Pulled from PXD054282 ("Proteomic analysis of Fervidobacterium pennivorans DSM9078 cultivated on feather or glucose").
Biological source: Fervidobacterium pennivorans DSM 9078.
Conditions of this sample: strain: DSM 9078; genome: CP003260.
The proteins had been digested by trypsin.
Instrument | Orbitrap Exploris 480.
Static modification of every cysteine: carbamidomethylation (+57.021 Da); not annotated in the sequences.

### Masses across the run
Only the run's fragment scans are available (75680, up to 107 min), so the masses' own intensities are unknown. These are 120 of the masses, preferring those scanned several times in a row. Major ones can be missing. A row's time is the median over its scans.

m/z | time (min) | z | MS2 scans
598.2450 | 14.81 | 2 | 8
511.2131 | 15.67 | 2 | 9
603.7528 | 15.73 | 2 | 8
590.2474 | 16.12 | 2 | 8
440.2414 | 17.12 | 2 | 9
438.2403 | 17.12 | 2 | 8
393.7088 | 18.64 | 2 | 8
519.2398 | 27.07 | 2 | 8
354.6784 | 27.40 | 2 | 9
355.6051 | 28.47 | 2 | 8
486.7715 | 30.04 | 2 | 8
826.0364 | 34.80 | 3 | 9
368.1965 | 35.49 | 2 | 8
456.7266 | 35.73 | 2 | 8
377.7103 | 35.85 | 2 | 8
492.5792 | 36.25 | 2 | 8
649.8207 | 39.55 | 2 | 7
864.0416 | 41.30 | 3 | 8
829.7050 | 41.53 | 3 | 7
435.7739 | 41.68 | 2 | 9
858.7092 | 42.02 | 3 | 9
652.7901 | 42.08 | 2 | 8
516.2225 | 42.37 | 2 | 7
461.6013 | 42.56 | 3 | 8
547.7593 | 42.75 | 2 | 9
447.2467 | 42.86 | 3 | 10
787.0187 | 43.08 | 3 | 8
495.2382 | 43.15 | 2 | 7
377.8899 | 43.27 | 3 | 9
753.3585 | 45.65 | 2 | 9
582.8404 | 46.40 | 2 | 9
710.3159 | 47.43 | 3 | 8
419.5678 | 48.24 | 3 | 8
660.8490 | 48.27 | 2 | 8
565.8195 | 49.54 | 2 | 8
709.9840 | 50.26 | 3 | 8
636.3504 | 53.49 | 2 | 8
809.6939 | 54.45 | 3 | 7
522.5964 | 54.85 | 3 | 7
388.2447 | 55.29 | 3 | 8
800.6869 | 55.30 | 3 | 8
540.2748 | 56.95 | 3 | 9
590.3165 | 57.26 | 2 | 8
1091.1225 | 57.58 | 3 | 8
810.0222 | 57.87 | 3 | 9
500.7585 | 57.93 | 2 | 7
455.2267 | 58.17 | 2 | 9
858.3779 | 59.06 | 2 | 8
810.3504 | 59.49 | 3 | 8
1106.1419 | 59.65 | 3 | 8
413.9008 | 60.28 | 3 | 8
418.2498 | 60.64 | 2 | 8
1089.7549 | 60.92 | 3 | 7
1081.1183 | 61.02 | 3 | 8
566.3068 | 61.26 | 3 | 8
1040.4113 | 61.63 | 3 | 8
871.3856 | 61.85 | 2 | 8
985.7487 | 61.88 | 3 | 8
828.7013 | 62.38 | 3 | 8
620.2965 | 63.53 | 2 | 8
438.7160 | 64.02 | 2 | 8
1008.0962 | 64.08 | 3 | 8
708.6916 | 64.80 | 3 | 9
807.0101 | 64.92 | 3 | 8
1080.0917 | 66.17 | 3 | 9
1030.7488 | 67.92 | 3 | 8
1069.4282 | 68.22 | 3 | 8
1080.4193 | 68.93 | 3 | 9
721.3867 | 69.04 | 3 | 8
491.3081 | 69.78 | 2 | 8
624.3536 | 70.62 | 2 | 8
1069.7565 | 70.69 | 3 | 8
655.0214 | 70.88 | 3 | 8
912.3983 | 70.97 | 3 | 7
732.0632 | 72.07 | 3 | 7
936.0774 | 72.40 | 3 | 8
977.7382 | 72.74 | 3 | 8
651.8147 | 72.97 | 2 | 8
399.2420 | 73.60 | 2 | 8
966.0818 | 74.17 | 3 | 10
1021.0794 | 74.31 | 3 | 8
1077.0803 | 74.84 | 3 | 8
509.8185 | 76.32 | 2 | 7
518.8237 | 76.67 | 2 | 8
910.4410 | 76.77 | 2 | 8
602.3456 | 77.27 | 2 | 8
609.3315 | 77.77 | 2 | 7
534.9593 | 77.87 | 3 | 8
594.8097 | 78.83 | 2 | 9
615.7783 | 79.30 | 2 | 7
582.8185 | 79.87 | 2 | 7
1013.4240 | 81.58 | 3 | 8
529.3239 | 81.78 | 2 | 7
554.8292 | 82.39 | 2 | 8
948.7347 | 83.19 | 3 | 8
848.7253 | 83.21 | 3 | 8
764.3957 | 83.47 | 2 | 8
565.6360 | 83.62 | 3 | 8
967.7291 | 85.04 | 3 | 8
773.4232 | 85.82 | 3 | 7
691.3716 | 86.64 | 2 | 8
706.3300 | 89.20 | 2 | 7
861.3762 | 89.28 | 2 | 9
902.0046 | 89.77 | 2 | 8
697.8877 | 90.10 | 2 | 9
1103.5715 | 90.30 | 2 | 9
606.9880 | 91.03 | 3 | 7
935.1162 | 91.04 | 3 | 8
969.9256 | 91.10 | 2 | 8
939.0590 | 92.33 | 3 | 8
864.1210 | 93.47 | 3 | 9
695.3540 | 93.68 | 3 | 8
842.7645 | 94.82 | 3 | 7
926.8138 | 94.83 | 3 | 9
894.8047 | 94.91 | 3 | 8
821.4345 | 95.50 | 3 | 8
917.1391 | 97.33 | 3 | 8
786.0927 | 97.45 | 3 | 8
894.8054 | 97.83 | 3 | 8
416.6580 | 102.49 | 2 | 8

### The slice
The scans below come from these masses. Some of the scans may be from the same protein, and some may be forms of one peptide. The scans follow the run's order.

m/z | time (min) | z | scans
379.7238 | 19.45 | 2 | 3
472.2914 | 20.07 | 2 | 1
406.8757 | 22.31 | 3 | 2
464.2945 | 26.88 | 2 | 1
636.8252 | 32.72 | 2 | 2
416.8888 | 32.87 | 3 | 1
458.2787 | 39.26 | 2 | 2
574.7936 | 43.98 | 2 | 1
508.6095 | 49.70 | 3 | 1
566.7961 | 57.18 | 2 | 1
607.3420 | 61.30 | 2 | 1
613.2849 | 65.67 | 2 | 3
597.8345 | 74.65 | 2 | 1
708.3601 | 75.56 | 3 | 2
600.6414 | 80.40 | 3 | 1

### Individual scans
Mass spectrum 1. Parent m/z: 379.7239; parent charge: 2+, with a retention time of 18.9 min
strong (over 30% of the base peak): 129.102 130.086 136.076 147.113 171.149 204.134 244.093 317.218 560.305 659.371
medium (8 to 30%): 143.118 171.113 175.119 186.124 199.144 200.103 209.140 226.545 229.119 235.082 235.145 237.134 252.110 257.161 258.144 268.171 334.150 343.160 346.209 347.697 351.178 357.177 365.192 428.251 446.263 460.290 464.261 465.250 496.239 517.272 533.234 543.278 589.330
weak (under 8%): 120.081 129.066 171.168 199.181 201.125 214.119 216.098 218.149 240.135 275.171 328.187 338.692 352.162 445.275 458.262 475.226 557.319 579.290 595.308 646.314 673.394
Assignments: 171.149: a_2, 129.102: y_1-18, 560.305: y_5, 659.371: y_6, 147.113: y_1, 317.218: y_3, 204.134: y_2, 130.086: y_1-17, 199.144: b_2, 343.160: internal VNE, 446.263: y_4, 357.177: internal NEL, 428.251: y_4-18, 543.278: y_5-17, 186.124: y_2-18, 595.308: b_6-17
Best hit: VVNELGK
P(correct): 0.98
From: DNA gyrase subunit B (gyrB, H9UCD7)
Probable second peptide in the scan: INHVVEVAQK/3 at m/z 379.55, with 275.171: y_2, 346.209: y_3, 365.192: b_3, 445.275: y_4, 464.261: b_4

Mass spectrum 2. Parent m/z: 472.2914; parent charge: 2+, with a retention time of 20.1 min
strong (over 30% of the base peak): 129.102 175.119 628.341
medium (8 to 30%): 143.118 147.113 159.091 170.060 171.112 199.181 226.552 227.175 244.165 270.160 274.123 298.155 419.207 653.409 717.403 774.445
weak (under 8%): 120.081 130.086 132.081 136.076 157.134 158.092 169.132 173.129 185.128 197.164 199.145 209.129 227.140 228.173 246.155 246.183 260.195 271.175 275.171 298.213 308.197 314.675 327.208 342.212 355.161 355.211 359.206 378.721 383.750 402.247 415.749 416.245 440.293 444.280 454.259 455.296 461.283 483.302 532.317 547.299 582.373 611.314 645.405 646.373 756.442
Assignments: 175.119: y_1, 199.181: a_2, 653.409: y_6-64, 227.175: b_2, 717.403: y_6, 419.207: y_3, 415.749: y_7^2, 359.206: y_6^2, 582.373: y_5-64, 440.293: p-64^2, 298.213: b_3, 327.208: y_6-64^2, 646.373: y_5, 383.750: y_7-64^2, 547.299: y_4, 483.302: y_4-64, 158.092: y_1-17, 355.211: y_3-64
Best hit: ILAVKPM[+15.9949]R
P(correct): 0.99
From: Cell shape-determining protein MreB (mreB, H9UD07)

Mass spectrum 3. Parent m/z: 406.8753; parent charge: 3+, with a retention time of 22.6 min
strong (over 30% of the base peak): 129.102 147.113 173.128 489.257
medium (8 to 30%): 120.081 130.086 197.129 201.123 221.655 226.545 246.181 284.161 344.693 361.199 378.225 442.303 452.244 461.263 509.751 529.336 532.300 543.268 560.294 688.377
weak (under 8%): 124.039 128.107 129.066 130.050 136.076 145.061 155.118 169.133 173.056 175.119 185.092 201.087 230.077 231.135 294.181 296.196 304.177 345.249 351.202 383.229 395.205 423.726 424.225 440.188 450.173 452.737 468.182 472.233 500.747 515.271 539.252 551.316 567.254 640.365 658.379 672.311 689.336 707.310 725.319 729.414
Assignments: 173.128: a_2, 129.102: y_1-18, 147.113: y_1, 120.081: imm. F, 130.086: y_1-17, 509.751: y_10^2, 201.123: b_2, 344.693: y_6^2, 688.377: y_6, 551.316: y_5, 230.077: internal DGG, 351.202: y_3, 395.205: internal GTHV, 294.181: y_2, 500.747: y_10-18^2, 423.726: y_8^2
Best hit: TVDGGTHVTGFK
P(correct): 0.99
From: DNA gyrase subunit B (gyrB, H9UCD7)

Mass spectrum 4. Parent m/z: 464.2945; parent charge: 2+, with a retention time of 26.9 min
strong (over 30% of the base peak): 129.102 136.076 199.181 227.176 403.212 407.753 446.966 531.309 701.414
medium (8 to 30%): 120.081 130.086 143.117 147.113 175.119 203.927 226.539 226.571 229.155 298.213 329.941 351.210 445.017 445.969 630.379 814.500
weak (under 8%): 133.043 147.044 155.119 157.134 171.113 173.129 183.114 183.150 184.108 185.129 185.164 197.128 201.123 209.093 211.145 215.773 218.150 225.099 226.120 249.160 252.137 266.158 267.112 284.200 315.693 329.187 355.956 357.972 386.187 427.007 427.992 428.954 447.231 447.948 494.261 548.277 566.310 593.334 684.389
Against scan 2, the neutral mass is about 15.99 Da lighter. Shared peaks include scan 2's b_2, b_3 and y_1. Shifted by that mass, divided by the ion's charge: scan 2's y_3 to 403.212, y_4 to 531.309, y_5 to 630.379, y_6 to 701.414, y_6^2 to 351.210.
Assignments: 701.414: y_6, 199.181: a_2, 407.753: y_7^2, 227.176: b_2, 403.212: y_3, 531.309: y_4, 630.379: y_5, 351.210: y_6^2, 814.500: y_7, 175.119: y_1, 298.213: b_3, 143.117: internal AV-28, 157.134: internal LA-28, 185.129: internal LA, 386.187: y_3-17, 266.158: y_4^2, 315.693: y_5^2, 171.113: internal AV, 684.389: y_6-17, 284.200: internal LAV
Best hit: ILAVKPMR
P(correct): 0.99
From: Cell shape-determining protein MreB (mreB, H9UD07)

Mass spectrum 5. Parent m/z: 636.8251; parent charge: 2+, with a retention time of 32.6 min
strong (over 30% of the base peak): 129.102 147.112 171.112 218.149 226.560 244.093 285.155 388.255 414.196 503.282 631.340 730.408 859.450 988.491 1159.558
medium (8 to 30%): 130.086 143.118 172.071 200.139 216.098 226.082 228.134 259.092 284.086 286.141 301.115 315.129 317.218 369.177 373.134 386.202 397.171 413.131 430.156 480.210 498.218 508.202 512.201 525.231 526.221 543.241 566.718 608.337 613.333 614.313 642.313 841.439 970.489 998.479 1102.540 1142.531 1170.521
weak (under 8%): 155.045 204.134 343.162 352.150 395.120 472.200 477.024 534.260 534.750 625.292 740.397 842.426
Assignments: 730.408: y_7, 859.450: y_8, 631.340: y_6, 218.149: y_2, 1159.558: y_11, 171.112: b_2, 244.093: internal NE, 285.155: b_3, 988.491: y_9, 147.112: y_1, 503.282: y_5, 388.255: y_4, 414.196: b_4, 129.102: y_1-18, 614.313: y_6-17, 317.218: y_3, 172.071: internal GN, 216.098: internal NE-28, 143.118: a_2, 397.171: b_4-17, 1142.531: y_11-17, 226.082: internal NE-18, 543.241: b_5, 130.086: y_1-17, 373.134: internal NEE, 301.115: internal GNE, 841.439: y_8-18, 642.313: b_6, 315.129: internal QDA, 386.202: a_4, 1102.540: y_10, 525.231: b_5-18, 970.489: y_9-18, 259.092: internal EE, 286.141: internal DAV, 228.134: internal VQ, 613.333: y_6-18, 430.156: internal GNEE, 200.139: y_2-18, 472.200: internal NEEV, 343.162: internal VQD, 842.426: y_8-17
Best hit: LGNEEVQDAVAK
P(correct): 0.99
From: DNA gyrase subunit B (gyrB, H9UCD7)

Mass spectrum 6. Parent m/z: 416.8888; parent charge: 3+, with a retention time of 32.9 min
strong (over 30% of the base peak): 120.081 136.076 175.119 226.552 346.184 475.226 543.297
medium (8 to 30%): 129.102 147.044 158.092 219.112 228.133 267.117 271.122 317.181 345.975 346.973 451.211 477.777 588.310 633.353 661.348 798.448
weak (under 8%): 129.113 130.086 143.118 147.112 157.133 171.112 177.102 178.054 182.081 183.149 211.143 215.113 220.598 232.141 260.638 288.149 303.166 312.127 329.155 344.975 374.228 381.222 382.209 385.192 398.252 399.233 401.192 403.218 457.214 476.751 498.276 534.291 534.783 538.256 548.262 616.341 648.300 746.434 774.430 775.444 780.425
Assignments: 136.076: imm. Y, 543.297: y_9^2, 175.119: y_1, 475.226: y_4, 346.184: y_3, 661.348: b_5, 633.353: a_5, 798.448: y_7, 477.777: y_8^2, 158.092: y_1-17, 588.310: y_5, 451.211: b_3, 267.117: a_2, 457.214: y_4-18, 329.155: y_3-17, 774.430: b_6, 288.149: internal MR, 232.141: y_2, 534.291: y_9-18^2, 746.434: a_6, 215.113: y_2-17, 534.783: y_9-17^2, 548.262: b_4, 183.149: internal PL-28, 211.143: internal PL, 129.113: imm. R
Best hit: YMRPLLENGR
P(correct): 0.99
From: DNA gyrase subunit B (gyrB, H9UCD7)

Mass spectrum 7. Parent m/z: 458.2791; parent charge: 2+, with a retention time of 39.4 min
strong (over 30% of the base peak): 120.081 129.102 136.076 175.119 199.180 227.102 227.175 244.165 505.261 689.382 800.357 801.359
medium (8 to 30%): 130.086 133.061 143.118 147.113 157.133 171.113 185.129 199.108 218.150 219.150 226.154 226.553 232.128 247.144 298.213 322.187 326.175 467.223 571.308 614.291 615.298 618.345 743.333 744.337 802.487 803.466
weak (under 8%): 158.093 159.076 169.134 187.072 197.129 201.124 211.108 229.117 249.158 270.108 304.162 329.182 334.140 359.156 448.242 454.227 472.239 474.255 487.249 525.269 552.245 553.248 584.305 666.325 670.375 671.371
Assignments: 199.180: a_2, 689.382: y_7, 227.175: b_2, 505.261: y_5, 129.102: y_1-18, 618.345: y_6, 147.113: y_1, 218.150: y_2, 298.213: b_3, 130.086: y_1-17, 487.249: y_5-18, 671.371: y_7-18, 201.124: y_2-17, 329.182: y_3-18, 359.156: internal GTEA, 448.242: y_4
Best hit: ILAIGTEAK
P(correct): 0.99
From: Cell shape-determining protein MreB (mreB, H9UD07)
Probable second peptide in the scan: IGEFYER/2 at m/z 457.22, with 171.113: b_2, 175.119: y_1, 304.162: y_2, 467.223: y_3, 614.291: y_4, 743.333: y_5, 800.357: y_6

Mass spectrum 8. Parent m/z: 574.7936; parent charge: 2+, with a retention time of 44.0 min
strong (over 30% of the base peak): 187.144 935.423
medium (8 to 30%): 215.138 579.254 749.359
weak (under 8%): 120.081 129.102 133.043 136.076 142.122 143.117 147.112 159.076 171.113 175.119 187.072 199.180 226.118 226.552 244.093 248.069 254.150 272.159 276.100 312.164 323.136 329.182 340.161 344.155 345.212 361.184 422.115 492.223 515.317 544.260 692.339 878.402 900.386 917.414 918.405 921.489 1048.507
Assignments: 129.102: y_1-18, 345.212: y_3, 147.112: y_1, 133.043: a_1, 422.115: b_3, 515.317: y_5
Best hit: CNM[+15.9949]VIGIPTK
P(correct): 0.75
Alternative assignments: VLGDEKM[+15.9949]SPR picked at isotope +1 (0.10)
From: Cell shape-determining protein MreB (mreB, H9UD07), if the peptide is right
Probable second peptide in the scan: TIGEGLSMGER/2 at m/z 575.28, with 175.119: y_1, 215.138: b_2, 272.159: b_3, 361.184: y_3, 492.223: y_4, 579.254: y_5, 692.339: y_6, 749.359: y_7, 878.402: y_8, 935.423: y_9, 1048.507: y_10

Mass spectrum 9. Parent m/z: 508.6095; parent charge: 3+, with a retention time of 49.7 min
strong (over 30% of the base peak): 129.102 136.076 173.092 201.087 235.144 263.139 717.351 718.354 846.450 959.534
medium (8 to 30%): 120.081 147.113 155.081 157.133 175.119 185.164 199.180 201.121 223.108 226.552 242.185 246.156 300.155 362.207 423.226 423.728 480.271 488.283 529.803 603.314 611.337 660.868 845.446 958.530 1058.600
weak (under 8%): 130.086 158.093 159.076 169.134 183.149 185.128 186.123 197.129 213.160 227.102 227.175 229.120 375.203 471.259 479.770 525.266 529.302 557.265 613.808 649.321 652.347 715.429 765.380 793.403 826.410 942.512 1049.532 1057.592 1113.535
Against scan 7, this peptide measures about 608.26 Da heavier. Shared peaks include scan 7's b_2 and y_1. Moved by the same mass: scan 7's y_2 to 826.410 (y_7 here), y_5 to 1113.535 (y_10 here).
Assignments: 129.102: y_1-18, 120.081: imm. F, 199.180: a_2, 147.113: y_1, 186.123: y_2-18, 227.175: b_2, 557.265: y_10^2, 130.086: y_1-17, 1113.535: y_10, 649.321: y_12^2, 613.808: y_11^2, 826.410: y_7, 525.266: y_10-64^2
Best hit: ILAIGTEAKEM[+15.9949]FGK
P(correct): 0.90
From: Cell shape-determining protein MreB (mreB, H9UD07)
Probable second peptide in the scan: AEVYVLKNDLEAR/3 at m/z 507.27, with 175.119: y_1, 201.087: b_2, 246.156: y_2, 300.155: b_3, 488.283: y_4, 717.351: y_6, 845.446: y_7, 958.530: y_8, 1057.592: y_9

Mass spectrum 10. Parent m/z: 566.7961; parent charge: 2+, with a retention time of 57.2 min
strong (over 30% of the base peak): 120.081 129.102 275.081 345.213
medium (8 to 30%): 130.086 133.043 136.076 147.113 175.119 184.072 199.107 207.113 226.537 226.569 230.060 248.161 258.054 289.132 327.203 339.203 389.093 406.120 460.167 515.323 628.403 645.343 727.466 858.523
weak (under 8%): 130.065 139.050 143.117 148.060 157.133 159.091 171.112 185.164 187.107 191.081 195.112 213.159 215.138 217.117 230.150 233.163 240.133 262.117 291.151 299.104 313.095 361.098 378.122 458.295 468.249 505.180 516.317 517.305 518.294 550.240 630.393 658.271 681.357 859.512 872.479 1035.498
Assignments: 345.213: y_3, 275.081: b_2, 129.102: y_1-18, 406.120: b_3, 133.043: a_1, 628.403: y_6, 147.113: y_1, 515.323: y_5, 258.054: b_2-17, 727.466: y_7, 327.203: y_3-18, 248.161: y_2, 199.107: internal PT, 389.093: b_3-17, 858.523: y_8, 130.086: y_1-17, 171.112: internal IG, 185.164: internal VI-28, 143.117: internal IG-28, 458.295: y_4, 378.122: a_3, 230.150: y_2-18, 213.159: internal VI, 658.271: b_6-17
Best hit: CNMVIGIPTK
P(correct): 0.99
From: Cell shape-determining protein MreB (mreB, H9UD07)

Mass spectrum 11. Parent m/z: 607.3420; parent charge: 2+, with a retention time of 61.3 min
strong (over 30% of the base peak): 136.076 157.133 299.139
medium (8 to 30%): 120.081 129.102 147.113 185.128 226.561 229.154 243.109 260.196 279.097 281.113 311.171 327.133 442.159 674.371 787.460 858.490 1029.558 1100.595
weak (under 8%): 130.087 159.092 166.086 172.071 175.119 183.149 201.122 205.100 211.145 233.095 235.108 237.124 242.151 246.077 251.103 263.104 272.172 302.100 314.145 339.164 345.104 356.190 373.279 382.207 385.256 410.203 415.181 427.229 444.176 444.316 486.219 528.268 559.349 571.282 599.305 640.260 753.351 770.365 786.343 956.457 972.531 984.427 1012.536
Assignments: 157.133: a_2, 185.128: b_2, 129.102: y_1-18, 1029.558: y_10, 674.371: y_6, 787.460: y_7, 147.113: y_1, 858.490: y_8, 243.109: internal AGN, 260.196: y_2, 1100.595: y_11, 415.181: internal ALDD, 130.087: y_1-17, 559.349: y_5, 339.164: b_4-17, 314.145: internal AGNA, 373.279: y_3, 1012.536: y_10-17, 972.531: y_9, 410.203: b_5-17, 444.316: y_4, 302.100: internal DDA, 770.365: b_8, 242.151: b_3, 753.351: b_8-17, 427.229: b_5, 356.190: b_4
Best hit: LAGNALDDAIIK
P(correct): 0.99
From: Cell shape-determining protein MreB (mreB, H9UD07)

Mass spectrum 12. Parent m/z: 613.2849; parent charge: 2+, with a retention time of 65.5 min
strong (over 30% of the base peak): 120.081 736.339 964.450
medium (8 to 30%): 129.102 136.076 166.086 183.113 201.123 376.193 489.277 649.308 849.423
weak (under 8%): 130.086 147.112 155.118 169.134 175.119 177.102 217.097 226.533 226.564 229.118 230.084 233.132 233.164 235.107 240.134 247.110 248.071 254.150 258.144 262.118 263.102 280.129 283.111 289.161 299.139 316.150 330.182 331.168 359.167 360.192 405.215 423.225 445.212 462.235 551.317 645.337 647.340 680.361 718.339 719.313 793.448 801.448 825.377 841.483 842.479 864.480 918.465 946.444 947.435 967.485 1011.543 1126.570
Assignments: no assignments
Best hit: no peptide assigned

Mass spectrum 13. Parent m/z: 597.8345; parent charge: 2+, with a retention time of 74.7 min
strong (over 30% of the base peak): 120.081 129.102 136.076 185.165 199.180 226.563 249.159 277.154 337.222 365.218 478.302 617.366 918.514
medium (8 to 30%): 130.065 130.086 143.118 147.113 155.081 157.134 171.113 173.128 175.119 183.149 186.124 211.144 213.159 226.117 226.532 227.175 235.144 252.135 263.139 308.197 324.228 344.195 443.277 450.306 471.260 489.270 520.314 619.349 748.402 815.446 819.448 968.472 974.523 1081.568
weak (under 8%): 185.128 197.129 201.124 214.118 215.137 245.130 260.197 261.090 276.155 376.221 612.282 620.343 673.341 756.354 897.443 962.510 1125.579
Assignments: 136.076: imm. Y, 617.366: y_5, 249.159: a_2, 129.102: y_1-18, 277.154: b_2, 918.514: y_8, 819.448: y_7, 748.402: y_6, 308.197: internal PPL, 147.113: y_1, 1081.568: y_9, 130.086: y_1-17, 471.260: internal PPLY, 520.314: y_4, 376.221: b_3
Best hit: IYVAMPPLYK
P(correct): 0.99
From: DNA gyrase subunit B (gyrB, H9UCD7)

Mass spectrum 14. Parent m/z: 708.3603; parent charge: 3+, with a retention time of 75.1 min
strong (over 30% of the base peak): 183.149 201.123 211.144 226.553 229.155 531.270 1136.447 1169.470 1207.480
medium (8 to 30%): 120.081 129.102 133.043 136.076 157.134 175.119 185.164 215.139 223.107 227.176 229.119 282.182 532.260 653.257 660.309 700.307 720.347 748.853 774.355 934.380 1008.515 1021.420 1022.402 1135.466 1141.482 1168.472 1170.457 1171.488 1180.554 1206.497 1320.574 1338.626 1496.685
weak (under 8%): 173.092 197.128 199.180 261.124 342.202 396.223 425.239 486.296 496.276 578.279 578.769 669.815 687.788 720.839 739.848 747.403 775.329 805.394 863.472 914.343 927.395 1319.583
Assignments: 201.123: a_2, 120.081: imm. F, 229.119: b_2, 175.119: y_1, 748.853: y_14^2, 1180.554: y_10, 1338.626: y_12, 1008.515: y_8, 1496.685: y_14, 720.347: y_13^2, 486.296: y_4-17, 805.394: y_15^2, 669.815: y_12^2, 747.403: y_6, 496.276: b_5-18, 739.848: y_14-18^2, 342.202: b_3, 425.239: b_4-18
Best hit: DIITAIGTGTGDNFDESKLR
P(correct): 0.99
From: DNA gyrase subunit B (gyrB, H9UCD7)

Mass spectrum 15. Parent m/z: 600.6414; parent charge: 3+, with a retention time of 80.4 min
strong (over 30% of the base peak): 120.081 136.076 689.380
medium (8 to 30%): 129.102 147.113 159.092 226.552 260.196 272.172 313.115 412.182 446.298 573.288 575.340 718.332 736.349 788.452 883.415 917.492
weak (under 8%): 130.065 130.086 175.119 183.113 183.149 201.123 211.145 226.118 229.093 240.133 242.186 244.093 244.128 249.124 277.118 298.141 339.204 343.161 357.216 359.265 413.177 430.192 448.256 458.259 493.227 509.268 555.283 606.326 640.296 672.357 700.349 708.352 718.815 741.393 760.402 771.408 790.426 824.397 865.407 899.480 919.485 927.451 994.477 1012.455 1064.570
Assignments: 120.081: imm. F, 136.076: imm. Y, 689.380: y_6, 736.349: b_6, 788.452: y_7, 129.102: y_1-18, 573.288: b_5, 917.492: y_8, 147.113: y_1, 260.196: y_2, 883.415: b_7, 718.332: b_6-18, 446.298: y_4, 575.340: y_5, 1012.455: b_8, 130.086: y_1-17, 244.093: internal NE, 277.118: internal FE, 899.480: y_8-18, 244.128: b_2, 430.192: internal VNES, 672.357: y_6-17, 458.259: b_4, 249.124: internal FE-28, 226.118: b_2-18, 359.265: y_3, 555.283: b_5-18, 865.407: b_7-18, 357.216: b_3, 343.161: internal EVN, 339.204: b_3-18, 493.227: internal LTDY, 242.186: y_2-18, 708.352: a_6, 1064.570: y_9
Best hit: DKLTDYFEVNESVLK
P(correct): 0.99
From: DNA gyrase subunit B (gyrB, H9UCD7)

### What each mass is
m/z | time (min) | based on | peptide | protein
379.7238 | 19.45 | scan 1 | VVNELGK | gyrB
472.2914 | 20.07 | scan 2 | ILAVKPM[+15.9949]R | mreB
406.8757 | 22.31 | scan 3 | TVDGGTHVTGFK | gyrB
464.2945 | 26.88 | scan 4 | ILAVKPMR | mreB
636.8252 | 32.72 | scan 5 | LGNEEVQDAVAK | gyrB
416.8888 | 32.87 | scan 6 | YMRPLLENGR | gyrB
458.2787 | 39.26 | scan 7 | ILAIGTEAK | mreB
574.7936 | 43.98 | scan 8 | CNM[+15.9949]VIGIPTK (uncertain) | mreB, if the peptide is right
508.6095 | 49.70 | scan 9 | ILAIGTEAKEM[+15.9949]FGK | mreB
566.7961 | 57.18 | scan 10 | CNMVIGIPTK | mreB
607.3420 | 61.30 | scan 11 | LAGNALDDAIIK | mreB
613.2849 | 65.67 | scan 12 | no label | -
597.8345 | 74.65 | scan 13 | IYVAMPPLYK | gyrB
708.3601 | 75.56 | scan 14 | DIITAIGTGTGDNFDESKLR | gyrB
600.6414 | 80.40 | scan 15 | DKLTDYFEVNESVLK | gyrB

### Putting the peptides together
- Scans 1, 3, 5, 6, 13, 14 and 15: 7 peptides of DNA gyrase subunit B (gyrB, H9UCD7). These scans cover residues 281-292, 298-304, 345-356, 360-374, 474-493 and 521-540 of its 641 residues.
- Scans 2, 4, 7, 9, 10 and 11: 5 peptides of Cell shape-determining protein MreB (mreB, H9UD07). These scans cover residues 41-54, 60-67, 96-105 and 177-188 of its 336 residues. Scan 8 may belong here too.